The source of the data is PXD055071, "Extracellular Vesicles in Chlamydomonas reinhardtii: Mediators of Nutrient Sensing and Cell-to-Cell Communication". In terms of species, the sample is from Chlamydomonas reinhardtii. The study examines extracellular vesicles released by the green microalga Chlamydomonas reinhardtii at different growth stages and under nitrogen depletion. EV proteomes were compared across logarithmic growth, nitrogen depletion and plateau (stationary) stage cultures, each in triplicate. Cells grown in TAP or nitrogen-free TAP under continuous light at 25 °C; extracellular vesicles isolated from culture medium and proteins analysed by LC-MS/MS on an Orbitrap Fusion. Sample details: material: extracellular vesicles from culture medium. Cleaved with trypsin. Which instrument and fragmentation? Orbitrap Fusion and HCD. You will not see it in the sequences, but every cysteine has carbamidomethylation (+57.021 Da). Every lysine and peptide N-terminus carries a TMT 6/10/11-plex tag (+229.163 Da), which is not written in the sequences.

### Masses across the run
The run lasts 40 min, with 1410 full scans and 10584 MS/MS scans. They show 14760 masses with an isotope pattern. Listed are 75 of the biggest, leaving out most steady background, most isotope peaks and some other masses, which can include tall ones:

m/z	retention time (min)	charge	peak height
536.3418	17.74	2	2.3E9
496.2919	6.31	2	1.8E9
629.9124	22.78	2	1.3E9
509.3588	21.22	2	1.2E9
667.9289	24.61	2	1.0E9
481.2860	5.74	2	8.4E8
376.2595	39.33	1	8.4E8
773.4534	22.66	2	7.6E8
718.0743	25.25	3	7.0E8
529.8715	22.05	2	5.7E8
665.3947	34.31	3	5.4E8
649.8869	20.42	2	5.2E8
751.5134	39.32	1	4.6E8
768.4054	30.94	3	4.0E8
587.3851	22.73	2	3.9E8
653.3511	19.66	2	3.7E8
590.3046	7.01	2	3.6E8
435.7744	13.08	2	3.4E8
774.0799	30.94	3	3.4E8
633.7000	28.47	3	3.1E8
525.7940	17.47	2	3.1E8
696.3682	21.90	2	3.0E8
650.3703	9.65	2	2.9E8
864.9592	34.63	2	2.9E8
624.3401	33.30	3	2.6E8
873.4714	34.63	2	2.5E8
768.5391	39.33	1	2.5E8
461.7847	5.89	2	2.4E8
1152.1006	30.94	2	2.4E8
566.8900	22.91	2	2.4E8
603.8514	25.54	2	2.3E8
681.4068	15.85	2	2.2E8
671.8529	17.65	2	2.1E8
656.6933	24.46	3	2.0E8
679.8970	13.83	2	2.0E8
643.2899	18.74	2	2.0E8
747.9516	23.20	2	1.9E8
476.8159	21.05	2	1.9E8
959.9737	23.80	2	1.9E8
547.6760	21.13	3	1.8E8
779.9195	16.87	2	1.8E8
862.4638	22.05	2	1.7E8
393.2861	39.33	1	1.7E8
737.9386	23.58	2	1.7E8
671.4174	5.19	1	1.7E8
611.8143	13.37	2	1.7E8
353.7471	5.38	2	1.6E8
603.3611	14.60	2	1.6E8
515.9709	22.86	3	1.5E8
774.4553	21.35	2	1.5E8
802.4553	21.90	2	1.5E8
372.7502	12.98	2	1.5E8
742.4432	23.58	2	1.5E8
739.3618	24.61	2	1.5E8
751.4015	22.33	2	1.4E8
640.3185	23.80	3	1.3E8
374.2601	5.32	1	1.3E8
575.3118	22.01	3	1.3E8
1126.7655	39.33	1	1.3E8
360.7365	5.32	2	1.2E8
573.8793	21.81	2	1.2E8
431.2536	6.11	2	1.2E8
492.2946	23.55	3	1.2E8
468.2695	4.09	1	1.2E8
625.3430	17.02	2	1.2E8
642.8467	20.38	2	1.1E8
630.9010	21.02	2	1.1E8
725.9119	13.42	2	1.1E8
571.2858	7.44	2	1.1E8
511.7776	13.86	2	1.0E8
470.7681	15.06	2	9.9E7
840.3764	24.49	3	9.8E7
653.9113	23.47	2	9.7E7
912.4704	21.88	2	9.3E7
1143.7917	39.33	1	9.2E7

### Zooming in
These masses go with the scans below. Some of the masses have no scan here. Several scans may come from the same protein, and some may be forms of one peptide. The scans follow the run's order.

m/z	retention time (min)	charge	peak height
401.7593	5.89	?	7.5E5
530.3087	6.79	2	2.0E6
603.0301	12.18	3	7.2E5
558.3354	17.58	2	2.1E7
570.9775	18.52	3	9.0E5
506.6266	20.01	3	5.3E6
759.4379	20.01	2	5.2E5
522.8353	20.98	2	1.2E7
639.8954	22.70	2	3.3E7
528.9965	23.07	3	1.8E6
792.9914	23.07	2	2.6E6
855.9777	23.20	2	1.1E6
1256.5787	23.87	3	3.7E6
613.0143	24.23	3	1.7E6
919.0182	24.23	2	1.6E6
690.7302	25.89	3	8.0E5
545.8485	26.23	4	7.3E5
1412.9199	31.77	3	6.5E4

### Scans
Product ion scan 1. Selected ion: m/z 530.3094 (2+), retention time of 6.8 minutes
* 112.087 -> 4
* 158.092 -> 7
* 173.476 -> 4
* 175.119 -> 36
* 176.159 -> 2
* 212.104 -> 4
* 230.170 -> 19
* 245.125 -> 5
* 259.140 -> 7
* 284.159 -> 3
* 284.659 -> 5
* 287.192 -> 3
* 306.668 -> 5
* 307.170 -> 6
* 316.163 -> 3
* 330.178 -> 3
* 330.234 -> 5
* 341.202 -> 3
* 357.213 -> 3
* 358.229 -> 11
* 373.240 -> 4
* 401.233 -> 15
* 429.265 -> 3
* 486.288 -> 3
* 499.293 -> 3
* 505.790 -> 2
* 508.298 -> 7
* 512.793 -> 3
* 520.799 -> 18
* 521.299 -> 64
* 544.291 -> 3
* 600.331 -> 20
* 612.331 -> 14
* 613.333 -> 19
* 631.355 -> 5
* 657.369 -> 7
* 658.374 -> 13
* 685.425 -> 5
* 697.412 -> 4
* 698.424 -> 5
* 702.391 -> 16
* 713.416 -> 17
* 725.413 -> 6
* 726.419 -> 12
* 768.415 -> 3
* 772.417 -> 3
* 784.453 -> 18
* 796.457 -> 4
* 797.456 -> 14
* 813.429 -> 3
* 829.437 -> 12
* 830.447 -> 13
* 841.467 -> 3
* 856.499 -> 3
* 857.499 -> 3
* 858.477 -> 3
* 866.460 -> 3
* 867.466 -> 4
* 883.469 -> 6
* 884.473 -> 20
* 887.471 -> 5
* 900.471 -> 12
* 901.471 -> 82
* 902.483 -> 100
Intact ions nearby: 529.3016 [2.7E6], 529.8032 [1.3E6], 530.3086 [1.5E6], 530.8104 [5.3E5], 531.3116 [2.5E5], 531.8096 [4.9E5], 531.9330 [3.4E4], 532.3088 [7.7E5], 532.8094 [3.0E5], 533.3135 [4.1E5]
Marked peaks: 112.087 [immonium R-NH3]; 158.092 [y1-NH3]; 175.119 [y1]; 230.170 [cleaved tag]; 259.140 [y2-NH3]; 330.178 [y3-NH3]; 330.234 [a1]; 358.229 [b1]; 429.265 [b2]; 486.288 [b3]; 600.331 [b4]; 631.355 [y6]; 685.425 [a5]; 702.391 [y7]; 713.416 [b5]; 784.453 [b6]
Best match: QAGNLATR
ID confidence: firm
Probable co-eluting peptide: GNPNIASR, charge 2, m/z 529.30; its peaks: 401.233 [b2]; 612.331 [b4]; 657.369 [y6]; 725.413 [b5]; 796.457 [b6]

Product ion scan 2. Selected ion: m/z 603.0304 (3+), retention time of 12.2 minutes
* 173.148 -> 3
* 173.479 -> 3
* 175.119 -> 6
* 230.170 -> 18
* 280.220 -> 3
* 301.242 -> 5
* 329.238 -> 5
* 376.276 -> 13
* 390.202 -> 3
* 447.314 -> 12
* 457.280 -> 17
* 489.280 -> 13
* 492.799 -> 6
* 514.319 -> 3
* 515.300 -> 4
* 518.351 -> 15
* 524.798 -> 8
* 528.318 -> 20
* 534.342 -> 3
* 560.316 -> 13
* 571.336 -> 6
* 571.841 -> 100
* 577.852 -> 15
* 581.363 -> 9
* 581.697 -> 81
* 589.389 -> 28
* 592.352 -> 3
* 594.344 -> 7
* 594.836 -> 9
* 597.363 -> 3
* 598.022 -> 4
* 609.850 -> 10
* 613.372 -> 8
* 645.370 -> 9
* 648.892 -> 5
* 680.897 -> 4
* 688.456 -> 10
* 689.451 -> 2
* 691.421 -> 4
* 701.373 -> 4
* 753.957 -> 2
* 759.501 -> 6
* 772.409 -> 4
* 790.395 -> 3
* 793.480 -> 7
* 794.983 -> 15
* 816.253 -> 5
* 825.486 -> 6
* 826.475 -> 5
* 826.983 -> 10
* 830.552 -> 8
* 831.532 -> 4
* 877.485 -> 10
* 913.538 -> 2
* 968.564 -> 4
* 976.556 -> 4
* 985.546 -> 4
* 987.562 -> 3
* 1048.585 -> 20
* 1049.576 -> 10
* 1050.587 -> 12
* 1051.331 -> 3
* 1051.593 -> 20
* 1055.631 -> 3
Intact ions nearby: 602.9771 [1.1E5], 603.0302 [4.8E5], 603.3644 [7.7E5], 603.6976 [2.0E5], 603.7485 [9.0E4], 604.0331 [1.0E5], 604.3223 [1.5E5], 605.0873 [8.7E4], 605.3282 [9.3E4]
Marked peaks: 230.170 [cleaved tag]; 376.276 [y1]; 447.314 [y2]; 489.280 [b5^2]; 518.351 [y3]; 524.798 [b6^2]; 560.316 [b7^2]; 581.697 [p-CH4SO^3]; 589.389 [y4]; 609.850 [b8^2]; 645.370 [b9^2]; 688.456 [y5]; 759.501 [y6]; 985.546 [y9-NH3]; 1048.585 [b6]; 1055.631 [b7-CH4SO]
Best match: KAM[Oxidation]GDAAVAAAK
ID confidence: firm

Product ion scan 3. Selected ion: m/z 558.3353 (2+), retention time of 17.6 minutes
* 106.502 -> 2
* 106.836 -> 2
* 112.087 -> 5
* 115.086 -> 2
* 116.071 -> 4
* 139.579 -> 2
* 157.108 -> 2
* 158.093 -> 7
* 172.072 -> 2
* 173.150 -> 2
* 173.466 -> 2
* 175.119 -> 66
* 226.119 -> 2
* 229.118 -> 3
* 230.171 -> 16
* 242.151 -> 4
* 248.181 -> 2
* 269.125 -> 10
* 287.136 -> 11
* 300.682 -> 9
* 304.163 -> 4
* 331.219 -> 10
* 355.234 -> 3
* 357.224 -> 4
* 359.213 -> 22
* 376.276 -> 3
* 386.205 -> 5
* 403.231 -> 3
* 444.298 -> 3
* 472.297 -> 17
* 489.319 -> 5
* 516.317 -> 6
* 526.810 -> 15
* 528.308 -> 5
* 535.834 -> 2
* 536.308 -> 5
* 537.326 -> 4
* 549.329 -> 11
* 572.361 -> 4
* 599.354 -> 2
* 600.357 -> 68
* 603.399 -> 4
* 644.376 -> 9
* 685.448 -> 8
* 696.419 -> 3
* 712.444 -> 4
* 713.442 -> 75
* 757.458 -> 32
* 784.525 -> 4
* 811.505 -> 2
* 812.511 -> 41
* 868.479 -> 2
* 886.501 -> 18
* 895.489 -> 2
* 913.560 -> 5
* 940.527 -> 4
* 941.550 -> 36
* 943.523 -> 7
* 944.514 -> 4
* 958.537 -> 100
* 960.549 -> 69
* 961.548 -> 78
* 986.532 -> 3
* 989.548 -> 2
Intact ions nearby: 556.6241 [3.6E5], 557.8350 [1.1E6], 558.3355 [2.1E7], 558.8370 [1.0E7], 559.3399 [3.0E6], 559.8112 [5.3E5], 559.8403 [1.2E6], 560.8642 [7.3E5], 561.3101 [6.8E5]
Marked peaks: 112.087 [immonium R-NH3]; 157.108 [y1-H2O]; 158.093 [y1-NH3]; 175.119 [y1]; 229.118 [VE internal]; 230.171 [cleaved tag]; 242.151 [LQ internal]; 287.136 [y2-NH3]; 304.163 [y2]; 331.219 [a1]; 355.234 [LQL internal]; 359.213 [b1]; 386.205 [y3-NH3]; 403.231 [y3]; 472.297 [b2]; 516.317 [y4]; 549.329 [p-H2O^2]; 572.361 [a3]; 600.357 [b3]; 644.376 [y5]; 685.448 [a4]; 696.419 [b4-NH3]; 713.442 [b4]; 757.458 [y6]; 812.511 [b5]; 913.560 [a6]; 941.550 [b6]
Best match: ELQLVER
ID confidence: firm

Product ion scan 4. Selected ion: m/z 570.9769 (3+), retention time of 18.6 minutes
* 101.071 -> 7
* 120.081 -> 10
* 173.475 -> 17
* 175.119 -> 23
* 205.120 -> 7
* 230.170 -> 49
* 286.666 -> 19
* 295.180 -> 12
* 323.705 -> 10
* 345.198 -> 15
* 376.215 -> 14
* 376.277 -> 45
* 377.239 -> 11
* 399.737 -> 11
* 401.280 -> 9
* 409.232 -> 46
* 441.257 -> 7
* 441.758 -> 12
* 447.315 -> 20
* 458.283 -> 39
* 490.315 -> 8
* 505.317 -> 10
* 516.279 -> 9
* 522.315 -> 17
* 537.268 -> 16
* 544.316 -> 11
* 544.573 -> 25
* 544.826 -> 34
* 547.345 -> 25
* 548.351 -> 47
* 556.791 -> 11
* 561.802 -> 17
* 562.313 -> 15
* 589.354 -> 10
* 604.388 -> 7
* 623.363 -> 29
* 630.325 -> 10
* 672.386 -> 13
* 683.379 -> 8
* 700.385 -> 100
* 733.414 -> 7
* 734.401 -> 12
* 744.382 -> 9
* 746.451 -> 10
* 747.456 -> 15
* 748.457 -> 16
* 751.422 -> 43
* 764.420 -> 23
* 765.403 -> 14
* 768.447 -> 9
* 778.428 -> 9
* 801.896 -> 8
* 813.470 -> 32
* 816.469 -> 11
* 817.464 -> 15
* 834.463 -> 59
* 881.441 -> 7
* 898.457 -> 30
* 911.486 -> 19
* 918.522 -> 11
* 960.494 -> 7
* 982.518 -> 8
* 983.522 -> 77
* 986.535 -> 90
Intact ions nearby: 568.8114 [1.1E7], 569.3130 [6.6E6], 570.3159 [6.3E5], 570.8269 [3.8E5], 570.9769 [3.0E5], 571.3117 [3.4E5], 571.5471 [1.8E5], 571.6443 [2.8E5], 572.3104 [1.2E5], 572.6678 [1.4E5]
Marked peaks: 101.071 [immonium Q]; 175.119 [y1]; 205.120 [y3^2]; 230.170 [cleaved tag]; 345.198 [b1]; 376.215 [y6^2]; 409.232 [y3]; 458.283 [b2]; 522.315 [y4]; 623.363 [y5]; 672.386 [a4]; 700.385 [b4]; 733.414 [y6-H2O]; 734.401 [y6-NH3]; 751.422 [y6]; 813.470 [b5]; 834.463 [y7-CH4SO]; 898.457 [y7]
Best match: DINQIM[Oxidation]QTLPHR
ID confidence: firm

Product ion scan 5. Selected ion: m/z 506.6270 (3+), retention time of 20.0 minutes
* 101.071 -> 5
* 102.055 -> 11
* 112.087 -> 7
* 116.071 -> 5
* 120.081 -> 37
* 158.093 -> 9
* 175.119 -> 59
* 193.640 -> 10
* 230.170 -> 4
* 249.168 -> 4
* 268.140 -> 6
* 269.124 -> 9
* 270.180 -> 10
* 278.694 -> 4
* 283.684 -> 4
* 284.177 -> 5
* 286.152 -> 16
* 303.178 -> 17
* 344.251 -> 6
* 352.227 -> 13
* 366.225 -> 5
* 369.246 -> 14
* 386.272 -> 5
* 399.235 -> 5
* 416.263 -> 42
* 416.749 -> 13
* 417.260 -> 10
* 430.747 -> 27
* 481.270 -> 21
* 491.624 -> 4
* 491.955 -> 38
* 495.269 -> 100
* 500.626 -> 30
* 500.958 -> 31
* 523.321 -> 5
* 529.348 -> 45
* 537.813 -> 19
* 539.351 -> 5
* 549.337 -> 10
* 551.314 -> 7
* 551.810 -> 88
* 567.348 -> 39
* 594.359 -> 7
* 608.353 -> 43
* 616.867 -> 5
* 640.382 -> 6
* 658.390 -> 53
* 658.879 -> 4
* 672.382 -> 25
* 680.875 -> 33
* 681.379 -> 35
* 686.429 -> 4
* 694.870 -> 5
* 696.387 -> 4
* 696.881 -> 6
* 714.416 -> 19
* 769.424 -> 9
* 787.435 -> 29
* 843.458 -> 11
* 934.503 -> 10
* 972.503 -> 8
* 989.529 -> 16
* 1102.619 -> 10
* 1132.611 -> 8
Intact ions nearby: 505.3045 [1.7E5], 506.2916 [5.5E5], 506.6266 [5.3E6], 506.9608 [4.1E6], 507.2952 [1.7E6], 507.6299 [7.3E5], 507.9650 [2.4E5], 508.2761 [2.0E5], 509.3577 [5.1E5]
Marked peaks: 101.071 [immonium Q]; 102.055 [immonium E]; 112.087 [immonium R-NH3]; 120.081 [immonium F]; 158.093 [y1-NH3]; 175.119 [y1]; 193.640 [b1^2]; 230.170 [cleaved tag]; 283.684 [b3-H2O^2]; 284.177 [b3-NH3^2]; 286.152 [y2-NH3]; 303.178 [y2]; 366.225 [b4^2]; 386.272 [b1]; 399.235 [y3-NH3]; 416.263 [y3]; 430.747 [b5^2]; 495.269 [b6^2]; 500.626 [p-H2O^3]; 500.958 [p-H2O^3 13C]; 529.348 [y4]; 551.810 [b7^2]; 567.348 [b3-NH3]; 608.353 [b8^2]; 640.382 [y5-H2O]; 658.390 [y5]; 672.382 [b9^2]; 714.416 [b4-NH3]; 769.424 [y6-H2O]; 787.435 [y6]; 843.458 [b5-NH3]; 934.503 [y7]; 972.503 [b6-NH3]; 989.529 [b6]; 1102.619 [b7]; 1132.611 [y9]
Best match: RPTFEEIIQR
ID confidence: firm

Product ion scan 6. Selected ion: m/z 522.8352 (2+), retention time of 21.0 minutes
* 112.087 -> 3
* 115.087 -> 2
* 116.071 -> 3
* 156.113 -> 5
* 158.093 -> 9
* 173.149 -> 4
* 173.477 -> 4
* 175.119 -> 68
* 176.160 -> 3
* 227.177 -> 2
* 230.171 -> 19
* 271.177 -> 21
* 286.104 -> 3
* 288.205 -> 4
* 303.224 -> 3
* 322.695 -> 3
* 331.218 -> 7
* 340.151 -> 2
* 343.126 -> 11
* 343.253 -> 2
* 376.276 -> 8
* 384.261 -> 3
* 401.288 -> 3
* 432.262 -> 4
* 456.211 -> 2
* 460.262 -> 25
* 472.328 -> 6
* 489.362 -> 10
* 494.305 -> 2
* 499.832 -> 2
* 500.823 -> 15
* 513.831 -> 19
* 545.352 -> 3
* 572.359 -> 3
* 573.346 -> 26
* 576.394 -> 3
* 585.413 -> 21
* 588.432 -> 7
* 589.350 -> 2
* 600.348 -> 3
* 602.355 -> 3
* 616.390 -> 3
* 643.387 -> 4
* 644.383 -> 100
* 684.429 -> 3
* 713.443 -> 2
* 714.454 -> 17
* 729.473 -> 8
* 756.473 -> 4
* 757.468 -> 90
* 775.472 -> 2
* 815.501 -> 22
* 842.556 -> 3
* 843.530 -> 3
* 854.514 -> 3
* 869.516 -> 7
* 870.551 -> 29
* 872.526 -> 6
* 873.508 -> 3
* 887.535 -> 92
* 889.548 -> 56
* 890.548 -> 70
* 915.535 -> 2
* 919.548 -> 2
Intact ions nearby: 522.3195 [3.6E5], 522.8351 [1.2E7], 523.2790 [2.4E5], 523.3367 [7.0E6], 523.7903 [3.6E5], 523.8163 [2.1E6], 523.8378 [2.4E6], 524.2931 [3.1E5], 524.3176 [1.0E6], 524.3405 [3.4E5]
Marked peaks: 112.087 [immonium R-NH3]; 158.093 [y1-NH3]; 175.119 [y1]; 227.177 [IL internal]; 230.171 [cleaved tag]; 271.177 [y2-NH3]; 288.205 [y2]; 303.224 [a1]; 331.218 [b1]; 384.261 [y3-NH3]; 401.288 [y3]; 460.262 [b2]; 472.328 [y4]; 513.831 [p-H2O^2]; 545.352 [a3]; 573.346 [b3]; 585.413 [y5]; 616.390 [a4]; 644.383 [b4]; 714.454 [y6]; 729.473 [a5]; 757.468 [b5]; 842.556 [a6]; 870.551 [b6]
Best match: TEIAILR
ID confidence: firm

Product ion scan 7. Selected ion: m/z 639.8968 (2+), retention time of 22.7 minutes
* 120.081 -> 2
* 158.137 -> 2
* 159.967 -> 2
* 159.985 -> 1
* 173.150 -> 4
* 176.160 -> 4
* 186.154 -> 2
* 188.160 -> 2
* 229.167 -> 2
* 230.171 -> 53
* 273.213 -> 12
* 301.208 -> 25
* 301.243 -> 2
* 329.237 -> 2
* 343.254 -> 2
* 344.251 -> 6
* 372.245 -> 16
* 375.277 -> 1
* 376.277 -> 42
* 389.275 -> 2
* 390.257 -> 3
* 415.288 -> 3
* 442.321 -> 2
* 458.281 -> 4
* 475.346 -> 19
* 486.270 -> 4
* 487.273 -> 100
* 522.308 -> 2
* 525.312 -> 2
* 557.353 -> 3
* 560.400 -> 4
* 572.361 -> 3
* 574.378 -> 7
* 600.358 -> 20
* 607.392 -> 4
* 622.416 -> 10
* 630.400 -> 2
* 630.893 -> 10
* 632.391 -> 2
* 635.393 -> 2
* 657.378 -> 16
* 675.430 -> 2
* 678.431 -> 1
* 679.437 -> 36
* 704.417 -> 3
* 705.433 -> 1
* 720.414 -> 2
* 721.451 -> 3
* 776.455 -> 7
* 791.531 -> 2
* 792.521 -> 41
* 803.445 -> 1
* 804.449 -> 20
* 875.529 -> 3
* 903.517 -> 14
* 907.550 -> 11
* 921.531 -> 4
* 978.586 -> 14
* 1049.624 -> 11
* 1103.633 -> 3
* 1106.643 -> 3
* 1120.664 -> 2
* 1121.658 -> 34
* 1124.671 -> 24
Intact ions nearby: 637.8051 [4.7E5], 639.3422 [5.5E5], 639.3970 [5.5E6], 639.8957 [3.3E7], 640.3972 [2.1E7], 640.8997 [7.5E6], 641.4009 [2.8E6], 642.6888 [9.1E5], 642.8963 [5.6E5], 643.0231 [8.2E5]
Marked peaks: 120.081 [immonium F]; 230.171 [cleaved tag]; 273.213 [a1]; 301.208 [b1]; 344.251 [a2]; 372.245 [b2]; 376.277 [y1]; 475.346 [y2]; 487.273 [b3]; 572.361 [a4]; 600.358 [b4]; 622.416 [y3]; 630.893 [p-H2O^2]; 657.378 [b5]; 679.437 [y4]; 776.455 [a6]; 792.521 [y5]; 804.449 [b6]; 903.517 [b7]; 907.550 [y6]; 978.586 [y7]
Best match: AADIGFVK
ID confidence: firm

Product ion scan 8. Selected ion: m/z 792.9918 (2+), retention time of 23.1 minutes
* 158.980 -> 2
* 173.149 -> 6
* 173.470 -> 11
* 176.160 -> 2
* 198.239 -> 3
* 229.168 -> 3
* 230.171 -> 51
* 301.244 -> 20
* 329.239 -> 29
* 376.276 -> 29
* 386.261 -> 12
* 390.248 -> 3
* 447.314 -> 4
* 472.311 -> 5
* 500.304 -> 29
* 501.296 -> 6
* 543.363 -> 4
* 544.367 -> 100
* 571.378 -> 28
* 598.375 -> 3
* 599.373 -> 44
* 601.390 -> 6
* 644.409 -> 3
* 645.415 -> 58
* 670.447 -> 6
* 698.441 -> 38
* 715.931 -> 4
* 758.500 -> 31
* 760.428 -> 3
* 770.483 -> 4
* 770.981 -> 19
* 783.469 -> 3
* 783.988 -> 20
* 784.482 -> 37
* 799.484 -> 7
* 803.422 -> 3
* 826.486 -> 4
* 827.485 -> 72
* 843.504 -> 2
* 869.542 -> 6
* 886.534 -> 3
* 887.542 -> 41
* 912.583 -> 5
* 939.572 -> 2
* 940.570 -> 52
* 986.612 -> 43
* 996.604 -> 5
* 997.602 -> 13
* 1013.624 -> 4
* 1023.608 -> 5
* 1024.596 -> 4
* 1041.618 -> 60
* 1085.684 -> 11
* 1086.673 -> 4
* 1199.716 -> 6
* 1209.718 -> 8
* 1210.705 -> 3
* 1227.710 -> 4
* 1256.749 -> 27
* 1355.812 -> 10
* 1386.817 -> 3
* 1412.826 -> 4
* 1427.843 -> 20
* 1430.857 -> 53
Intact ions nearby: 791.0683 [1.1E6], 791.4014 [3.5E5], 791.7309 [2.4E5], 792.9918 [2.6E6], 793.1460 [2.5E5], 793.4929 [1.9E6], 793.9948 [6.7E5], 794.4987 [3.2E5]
Marked peaks: 230.171 [cleaved tag]; 301.244 [a1]; 329.239 [b1]; 376.276 [y1]; 386.261 [b2]; 447.314 [y2]; 472.311 [a3]; 500.304 [b3]; 544.367 [y3]; 571.378 [a4]; 599.373 [b4]; 645.415 [y4]; 670.447 [a5]; 698.441 [b5]; 758.500 [y5]; 783.988 [p-H2O^2]; 784.482 [p-NH3^2]; 799.484 [a6]; 827.485 [b6]; 887.542 [y6]; 940.570 [b7]; 986.612 [y7]; 1013.624 [a8]; 1023.608 [b8-H2O]; 1024.596 [b8-NH3]; 1041.618 [b8]; 1085.684 [y8]; 1199.716 [y9]; 1209.718 [b10]; 1256.749 [y10]
Best match: VGNVVEITPAK
ID confidence: firm

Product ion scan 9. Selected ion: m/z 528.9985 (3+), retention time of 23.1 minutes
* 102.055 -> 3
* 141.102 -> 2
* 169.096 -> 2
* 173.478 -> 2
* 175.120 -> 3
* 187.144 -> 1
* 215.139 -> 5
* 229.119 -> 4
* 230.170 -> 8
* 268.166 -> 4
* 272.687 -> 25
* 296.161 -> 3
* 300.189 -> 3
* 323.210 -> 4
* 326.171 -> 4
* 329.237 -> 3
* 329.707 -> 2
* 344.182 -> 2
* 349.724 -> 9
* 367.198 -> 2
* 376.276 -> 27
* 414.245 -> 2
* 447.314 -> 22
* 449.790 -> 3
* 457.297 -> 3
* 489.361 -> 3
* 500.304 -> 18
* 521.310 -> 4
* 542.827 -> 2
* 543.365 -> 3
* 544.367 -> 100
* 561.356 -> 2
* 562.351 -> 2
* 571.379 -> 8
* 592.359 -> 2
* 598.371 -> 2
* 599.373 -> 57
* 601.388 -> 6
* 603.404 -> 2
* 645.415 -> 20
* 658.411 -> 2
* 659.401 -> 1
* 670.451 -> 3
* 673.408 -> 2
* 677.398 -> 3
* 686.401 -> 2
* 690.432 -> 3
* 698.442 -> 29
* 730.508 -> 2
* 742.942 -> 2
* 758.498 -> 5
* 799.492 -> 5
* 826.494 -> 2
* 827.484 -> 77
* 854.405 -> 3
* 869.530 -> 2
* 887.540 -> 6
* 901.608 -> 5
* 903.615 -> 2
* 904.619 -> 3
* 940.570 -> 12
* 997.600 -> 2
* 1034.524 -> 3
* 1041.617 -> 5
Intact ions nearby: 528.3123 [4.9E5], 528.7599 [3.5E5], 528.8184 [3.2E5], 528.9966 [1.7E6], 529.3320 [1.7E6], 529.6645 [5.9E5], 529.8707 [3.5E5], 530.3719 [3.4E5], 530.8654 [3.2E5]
The same neutral mass as scan 8, in a different charge state and at about the same time. Recurring here: scan 8's b7, b8, y1, y2, y3, y4, y5 and y6.
Marked peaks: 102.055 [immonium E]; 141.102 [PA-CO internal]; 169.096 [PA internal]; 187.144 [IT-CO internal]; 215.139 [IT internal]; 229.119 [VE internal]; 230.170 [cleaved tag]; 272.687 [y3^2]; 323.210 [y4^2]; 326.171 [EIT-H2O internal]; 329.237 [b1]; 344.182 [EIT internal]; 376.276 [y1]; 447.314 [y2]; 500.304 [b3]; 544.367 [y3]; 571.379 [a4]; 599.373 [b4]; 645.415 [y4]; 670.451 [a5]; 698.442 [b5]; 758.498 [y5]; 799.492 [a6]; 827.484 [b6]; 869.530 [y6-H2O]; 887.540 [y6]; 940.570 [b7]; 1041.617 [b8]
Best match: VGNVVEITPAK
ID confidence: firm

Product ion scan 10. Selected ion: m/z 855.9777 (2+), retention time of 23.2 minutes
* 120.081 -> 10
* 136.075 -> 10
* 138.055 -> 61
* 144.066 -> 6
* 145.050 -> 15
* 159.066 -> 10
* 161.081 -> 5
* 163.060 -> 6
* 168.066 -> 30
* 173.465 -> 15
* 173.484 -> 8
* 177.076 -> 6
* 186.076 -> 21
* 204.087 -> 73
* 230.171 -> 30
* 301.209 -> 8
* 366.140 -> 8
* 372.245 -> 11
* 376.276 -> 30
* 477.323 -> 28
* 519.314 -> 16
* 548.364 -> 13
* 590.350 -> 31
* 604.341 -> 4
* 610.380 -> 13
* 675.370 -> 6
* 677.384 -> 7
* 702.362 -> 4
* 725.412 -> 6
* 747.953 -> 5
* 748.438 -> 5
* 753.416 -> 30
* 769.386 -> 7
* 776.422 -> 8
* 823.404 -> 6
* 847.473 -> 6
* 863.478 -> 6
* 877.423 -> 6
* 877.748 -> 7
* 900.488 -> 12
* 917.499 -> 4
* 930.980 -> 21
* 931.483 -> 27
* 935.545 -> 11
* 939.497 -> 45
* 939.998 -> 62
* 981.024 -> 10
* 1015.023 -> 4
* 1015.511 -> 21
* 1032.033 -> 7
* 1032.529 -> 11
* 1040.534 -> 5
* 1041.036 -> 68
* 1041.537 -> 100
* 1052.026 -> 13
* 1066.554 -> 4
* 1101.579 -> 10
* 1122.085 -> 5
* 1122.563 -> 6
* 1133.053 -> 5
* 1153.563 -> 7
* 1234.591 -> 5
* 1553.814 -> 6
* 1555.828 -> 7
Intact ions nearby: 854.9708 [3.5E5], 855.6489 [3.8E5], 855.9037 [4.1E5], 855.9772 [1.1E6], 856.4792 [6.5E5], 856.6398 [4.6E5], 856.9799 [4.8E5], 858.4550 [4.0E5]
Marked peaks: 136.075 [immonium Y]; 230.171 [cleaved tag]; 376.276 [y1]; 604.341 [b4]; 610.380 [y3]; 675.370 [b5]; 725.412 [y4]; 776.422 [b6]; 847.473 [p-NH3^2]; 935.545 [y6]; 1101.579 [b9]
Best match: GPGYATPLDAYK
ID confidence: good

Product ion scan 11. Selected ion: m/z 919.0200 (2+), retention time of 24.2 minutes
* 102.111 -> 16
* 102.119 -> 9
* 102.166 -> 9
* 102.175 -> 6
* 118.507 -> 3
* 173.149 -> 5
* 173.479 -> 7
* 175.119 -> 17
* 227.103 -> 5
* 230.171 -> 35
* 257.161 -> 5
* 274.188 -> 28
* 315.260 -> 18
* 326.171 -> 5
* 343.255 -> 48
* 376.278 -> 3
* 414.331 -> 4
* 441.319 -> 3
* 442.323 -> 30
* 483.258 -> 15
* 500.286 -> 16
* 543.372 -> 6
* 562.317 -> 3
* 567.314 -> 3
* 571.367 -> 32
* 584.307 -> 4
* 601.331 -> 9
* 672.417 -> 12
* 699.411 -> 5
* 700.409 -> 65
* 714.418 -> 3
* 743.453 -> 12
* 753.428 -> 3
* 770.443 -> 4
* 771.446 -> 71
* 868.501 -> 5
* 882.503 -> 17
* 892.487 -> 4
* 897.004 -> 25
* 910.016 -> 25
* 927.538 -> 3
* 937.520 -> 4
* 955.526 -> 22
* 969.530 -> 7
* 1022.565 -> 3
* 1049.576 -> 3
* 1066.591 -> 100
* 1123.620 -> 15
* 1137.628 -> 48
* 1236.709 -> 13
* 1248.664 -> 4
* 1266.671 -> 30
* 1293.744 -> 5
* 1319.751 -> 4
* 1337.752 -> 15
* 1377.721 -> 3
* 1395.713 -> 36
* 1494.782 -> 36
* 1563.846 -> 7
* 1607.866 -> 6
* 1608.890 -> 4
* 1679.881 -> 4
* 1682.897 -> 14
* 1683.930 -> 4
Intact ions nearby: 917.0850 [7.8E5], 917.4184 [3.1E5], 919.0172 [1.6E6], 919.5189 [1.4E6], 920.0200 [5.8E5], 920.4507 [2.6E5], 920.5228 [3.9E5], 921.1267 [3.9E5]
Marked peaks: 175.119 [y1]; 227.103 [PE internal]; 230.171 [cleaved tag]; 257.161 [y2-NH3]; 274.188 [y2]; 315.260 [a1]; 326.171 [PEV internal]; 343.255 [b1]; 414.331 [a2]; 442.323 [b2]; 483.258 [y4-NH3]; 500.286 [y4]; 543.372 [a3]; 567.314 [PSPALT internal]; 571.367 [b3]; 584.307 [y5-NH3]; 601.331 [y5]; 672.417 [a4]; 700.409 [b4]; 714.418 [y6]; 743.453 [a5]; 771.446 [b5]; 868.501 [b6]; 882.503 [y8]; 910.016 [p-H2O^2]; 927.538 [a7]; 937.520 [b7-H2O]; 955.526 [b7]; 969.530 [y9]; 1066.591 [y10]; 1123.620 [b9]; 1137.628 [y11]; 1236.709 [b10]; 1248.664 [y12-H2O]; 1266.671 [y12]; 1319.751 [b11-H2O]; 1337.752 [b11]; 1395.713 [y13]; 1494.782 [y14]; 1563.846 [b13]
Best match: LVEEAPSPALTPEVR
ID confidence: firm

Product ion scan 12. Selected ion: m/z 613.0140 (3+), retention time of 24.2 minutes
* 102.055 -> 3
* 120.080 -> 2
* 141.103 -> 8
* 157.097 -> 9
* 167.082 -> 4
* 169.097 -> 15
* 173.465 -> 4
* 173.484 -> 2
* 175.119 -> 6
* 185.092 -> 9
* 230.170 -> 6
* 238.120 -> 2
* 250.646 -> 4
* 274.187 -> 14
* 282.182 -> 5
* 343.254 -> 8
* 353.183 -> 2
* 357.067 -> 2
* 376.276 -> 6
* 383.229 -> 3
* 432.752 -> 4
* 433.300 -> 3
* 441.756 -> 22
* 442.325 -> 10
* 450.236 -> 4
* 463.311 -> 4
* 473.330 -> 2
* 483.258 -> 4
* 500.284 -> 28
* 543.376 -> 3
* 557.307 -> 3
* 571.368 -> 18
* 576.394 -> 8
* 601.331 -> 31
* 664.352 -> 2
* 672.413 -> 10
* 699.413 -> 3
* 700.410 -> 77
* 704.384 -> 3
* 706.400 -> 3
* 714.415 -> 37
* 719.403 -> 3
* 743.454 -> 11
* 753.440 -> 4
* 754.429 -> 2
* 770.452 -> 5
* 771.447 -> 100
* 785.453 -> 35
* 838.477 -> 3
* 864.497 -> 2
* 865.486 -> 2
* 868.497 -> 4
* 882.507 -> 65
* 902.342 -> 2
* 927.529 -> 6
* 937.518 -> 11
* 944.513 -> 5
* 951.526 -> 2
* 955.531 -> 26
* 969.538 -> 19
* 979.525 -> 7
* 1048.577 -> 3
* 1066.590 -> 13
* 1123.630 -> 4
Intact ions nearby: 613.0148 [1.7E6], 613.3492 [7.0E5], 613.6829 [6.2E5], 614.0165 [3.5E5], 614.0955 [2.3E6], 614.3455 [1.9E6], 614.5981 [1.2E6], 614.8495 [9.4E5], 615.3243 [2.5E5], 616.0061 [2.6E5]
The same neutral mass as scan 11, at another charge and at about the same time. The peaks in common include that scan's y1, y2, y4, y5, y6, y8, y9 and y10.
Marked peaks: 102.055 [immonium E]; 141.103 [AP-CO internal]; 157.097 [PS-CO internal]; 167.082 [PS-H2O internal]; 169.097 [AP internal]; 175.119 [y1]; 185.092 [PS internal]; 230.170 [cleaved tag]; 250.646 [y4^2]; 274.187 [y2]; 282.182 [PAL internal]; 343.254 [b1]; 353.183 [APSP internal]; 383.229 [PALT internal]; 432.752 [y8-H2O^2]; 441.756 [y8^2]; 442.325 [b2]; 483.258 [y4-NH3]; 500.284 [y4]; 543.376 [a3]; 571.368 [b3]; 601.331 [y5]; 672.413 [a4]; 700.410 [b4]; 714.415 [y6]; 743.454 [a5]; 753.440 [b5-H2O]; 771.447 [b5]; 785.453 [y7]; 864.497 [y8-H2O]; 865.486 [y8-NH3]; 868.497 [b6]; 882.507 [y8]; 937.518 [b7-H2O]; 951.526 [y9-H2O]; 955.531 [b7]; 969.538 [y9]; 1048.577 [y10-H2O]; 1066.590 [y10]; 1123.630 [b9]
Best match: LVEEAPSPALTPEVR
ID confidence: firm

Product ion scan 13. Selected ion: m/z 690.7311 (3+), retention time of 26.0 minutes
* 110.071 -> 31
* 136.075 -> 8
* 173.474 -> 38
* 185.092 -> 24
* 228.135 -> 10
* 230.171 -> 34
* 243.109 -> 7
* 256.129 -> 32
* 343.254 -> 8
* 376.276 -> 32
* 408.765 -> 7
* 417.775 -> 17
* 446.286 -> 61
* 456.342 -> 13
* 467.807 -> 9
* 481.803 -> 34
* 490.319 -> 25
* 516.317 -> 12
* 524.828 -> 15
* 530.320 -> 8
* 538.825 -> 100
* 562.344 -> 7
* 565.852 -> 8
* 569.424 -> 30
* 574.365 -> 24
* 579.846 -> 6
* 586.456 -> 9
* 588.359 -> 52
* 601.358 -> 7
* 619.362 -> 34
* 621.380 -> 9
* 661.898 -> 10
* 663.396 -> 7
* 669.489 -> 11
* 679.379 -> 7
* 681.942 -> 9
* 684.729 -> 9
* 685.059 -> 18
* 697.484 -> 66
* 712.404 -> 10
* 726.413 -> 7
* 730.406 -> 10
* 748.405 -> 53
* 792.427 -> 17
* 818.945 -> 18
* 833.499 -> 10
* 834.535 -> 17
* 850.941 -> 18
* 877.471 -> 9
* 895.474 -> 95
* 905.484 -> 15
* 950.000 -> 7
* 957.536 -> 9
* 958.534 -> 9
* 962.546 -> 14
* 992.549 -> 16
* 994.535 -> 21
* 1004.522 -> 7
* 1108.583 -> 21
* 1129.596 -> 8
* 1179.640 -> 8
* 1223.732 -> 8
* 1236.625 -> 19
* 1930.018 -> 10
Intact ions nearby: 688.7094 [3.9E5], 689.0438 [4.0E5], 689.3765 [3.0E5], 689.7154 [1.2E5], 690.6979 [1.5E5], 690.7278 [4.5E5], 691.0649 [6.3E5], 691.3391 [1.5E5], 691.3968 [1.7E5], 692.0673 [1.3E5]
Marked peaks: 110.071 [immonium H]; 230.171 [cleaved tag]; 243.109 [GAN internal]; 343.254 [b1]; 376.276 [y1]; 408.765 [b5-H2O^2]; 417.775 [b5^2]; 446.286 [b6^2]; 456.342 [b2]; 481.803 [b7^2]; 490.319 [y2]; 538.825 [b8^2]; 569.424 [b3]; 579.846 [b9-NH3^2]; 588.359 [b9^2]; 601.358 [y3-H2O]; 619.362 [y3]; 661.898 [b10^2]; 669.489 [a4]; 684.729 [p-H2O^3]; 685.059 [p-NH3^3]; 697.484 [b4]; 726.413 [b11^2]; 748.405 [y4]; 834.535 [b5]; 877.471 [y5-H2O]; 895.474 [y5]; 994.535 [y6]; 1108.583 [y7]
Best match: LLIQHGANVFEENK
ID confidence: firm

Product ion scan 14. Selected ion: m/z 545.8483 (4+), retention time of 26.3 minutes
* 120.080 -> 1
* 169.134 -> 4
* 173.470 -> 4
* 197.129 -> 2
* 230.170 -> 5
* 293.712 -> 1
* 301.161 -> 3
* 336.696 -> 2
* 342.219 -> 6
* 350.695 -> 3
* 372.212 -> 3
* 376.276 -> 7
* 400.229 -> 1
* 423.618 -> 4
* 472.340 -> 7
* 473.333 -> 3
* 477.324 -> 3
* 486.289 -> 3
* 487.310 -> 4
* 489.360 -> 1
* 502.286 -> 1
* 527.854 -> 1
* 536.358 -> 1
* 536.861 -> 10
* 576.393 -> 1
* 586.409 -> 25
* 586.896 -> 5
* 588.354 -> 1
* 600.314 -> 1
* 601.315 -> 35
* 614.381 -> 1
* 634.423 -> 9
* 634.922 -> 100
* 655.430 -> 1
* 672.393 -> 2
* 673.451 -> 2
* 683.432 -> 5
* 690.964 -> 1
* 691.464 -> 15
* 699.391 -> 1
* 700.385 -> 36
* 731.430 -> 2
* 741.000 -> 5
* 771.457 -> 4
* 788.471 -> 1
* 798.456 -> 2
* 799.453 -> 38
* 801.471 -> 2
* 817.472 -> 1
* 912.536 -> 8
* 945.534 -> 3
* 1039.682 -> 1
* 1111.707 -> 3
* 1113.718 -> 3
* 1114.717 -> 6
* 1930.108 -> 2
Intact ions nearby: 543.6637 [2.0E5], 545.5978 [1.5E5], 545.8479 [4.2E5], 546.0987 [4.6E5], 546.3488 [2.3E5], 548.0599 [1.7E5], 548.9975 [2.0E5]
Marked peaks: 169.134 [PV-CO internal]; 197.129 [PV internal]; 230.170 [cleaved tag]; 293.712 [y3^2]; 376.276 [y1]; 423.618 [y7^3]; 472.340 [y4^2]; 486.289 [b3]; 487.310 [EK internal]; 489.360 [y2]; 527.854 [y5-H2O^2]; 536.861 [y5^2]; 586.409 [y3]; 601.315 [b4]; 634.922 [y7^2]; 672.393 [a5]; 683.432 [PVEK internal]; 691.464 [y8^2]; 700.385 [b5]; 741.000 [y9^2]; 771.457 [a6]; 799.453 [b6]; 912.536 [b7]
Best match: AGQDVVLPVEKPIK
ID confidence: firm

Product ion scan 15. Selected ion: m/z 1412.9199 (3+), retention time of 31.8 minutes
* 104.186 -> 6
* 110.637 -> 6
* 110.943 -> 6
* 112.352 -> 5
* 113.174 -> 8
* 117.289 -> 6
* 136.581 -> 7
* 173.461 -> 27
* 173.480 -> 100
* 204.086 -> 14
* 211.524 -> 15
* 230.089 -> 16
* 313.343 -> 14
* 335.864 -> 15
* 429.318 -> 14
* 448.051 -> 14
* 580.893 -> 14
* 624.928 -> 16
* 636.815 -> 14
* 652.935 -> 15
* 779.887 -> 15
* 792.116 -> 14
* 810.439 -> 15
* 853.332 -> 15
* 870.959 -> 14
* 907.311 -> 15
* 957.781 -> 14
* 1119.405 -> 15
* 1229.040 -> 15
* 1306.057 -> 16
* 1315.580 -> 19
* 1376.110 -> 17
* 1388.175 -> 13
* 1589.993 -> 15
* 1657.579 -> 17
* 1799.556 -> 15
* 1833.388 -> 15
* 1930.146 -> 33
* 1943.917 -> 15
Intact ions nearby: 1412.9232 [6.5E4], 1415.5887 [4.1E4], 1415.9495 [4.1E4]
Marked peaks: no assignments
Best match: unassigned

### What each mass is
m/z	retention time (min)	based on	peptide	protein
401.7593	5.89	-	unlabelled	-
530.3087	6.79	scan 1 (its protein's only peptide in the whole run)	QAGNLATR	C2 domain-containing protein (A0A2K3DX09) (rests on one peptide)
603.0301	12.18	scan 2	KAM[Oxidation]GDAAVAAAK	Biotin carboxylase (A0A2K3DGE7)
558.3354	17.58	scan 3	ELQLVER	Protein kinase domain-containing protein (A0A2K3DWW9)
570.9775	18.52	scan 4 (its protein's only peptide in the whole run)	DINQIM[Oxidation]QTLPHR	3-hydroxyacyl-[acyl-carrier-protein] dehydratase (A0A2K3DYV4) (rests on one peptide)
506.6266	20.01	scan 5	RPTFEEIIQR	Protein kinase domain-containing protein (A0A2K3DWW9)
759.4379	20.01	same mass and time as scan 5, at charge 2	RPTFEEIIQR	Protein kinase domain-containing protein (A0A2K3DWW9)
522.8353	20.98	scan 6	TEIAILR	Protein kinase domain-containing protein (A0A2K3DWW9)
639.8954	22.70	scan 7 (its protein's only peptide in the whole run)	AADIGFVK	Uncharacterized protein (A8JIE5) (rests on one peptide)
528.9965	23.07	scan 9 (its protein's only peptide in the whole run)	VGNVVEITPAK	Large ribosomal subunit protein uL3c (A8JE35) (rests on one peptide)
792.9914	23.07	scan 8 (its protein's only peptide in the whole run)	VGNVVEITPAK	Large ribosomal subunit protein uL3c (A8JE35) (rests on one peptide)
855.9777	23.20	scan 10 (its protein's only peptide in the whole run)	GPGYATPLDAYK	Uncharacterized protein (A8IFC8) (rests on one peptide)
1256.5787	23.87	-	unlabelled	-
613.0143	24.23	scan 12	LVEEAPSPALTPEVR	Biotin carboxylase (A0A2K3DGE7)
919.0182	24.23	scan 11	LVEEAPSPALTPEVR	Biotin carboxylase (A0A2K3DGE7)
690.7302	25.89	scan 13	LLIQHGANVFEENK	Protein kinase domain-containing protein (A0A2K3DWW9)
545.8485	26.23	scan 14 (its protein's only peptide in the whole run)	AGQDVVLPVEKPIK	dihydroxy-acid dehydratase (A8IX80) (rests on one peptide)
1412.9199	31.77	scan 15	unlabelled	-

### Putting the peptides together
- Scans 2, 11 and 12: 2 peptides of Biotin carboxylase (CHLRE_08g359350v5, A0A2K3DGE7). These scans cover residues 280-306 of its 515 residues.
- Scans 3, 5, 6 and 13: 4 peptides of Protein kinase domain-containing protein (CHLRE_03g168150v5, A0A2K3DWW9). These scans cover residues 114-127, 162-168, 205-211 and 431-440 of its 466 residues.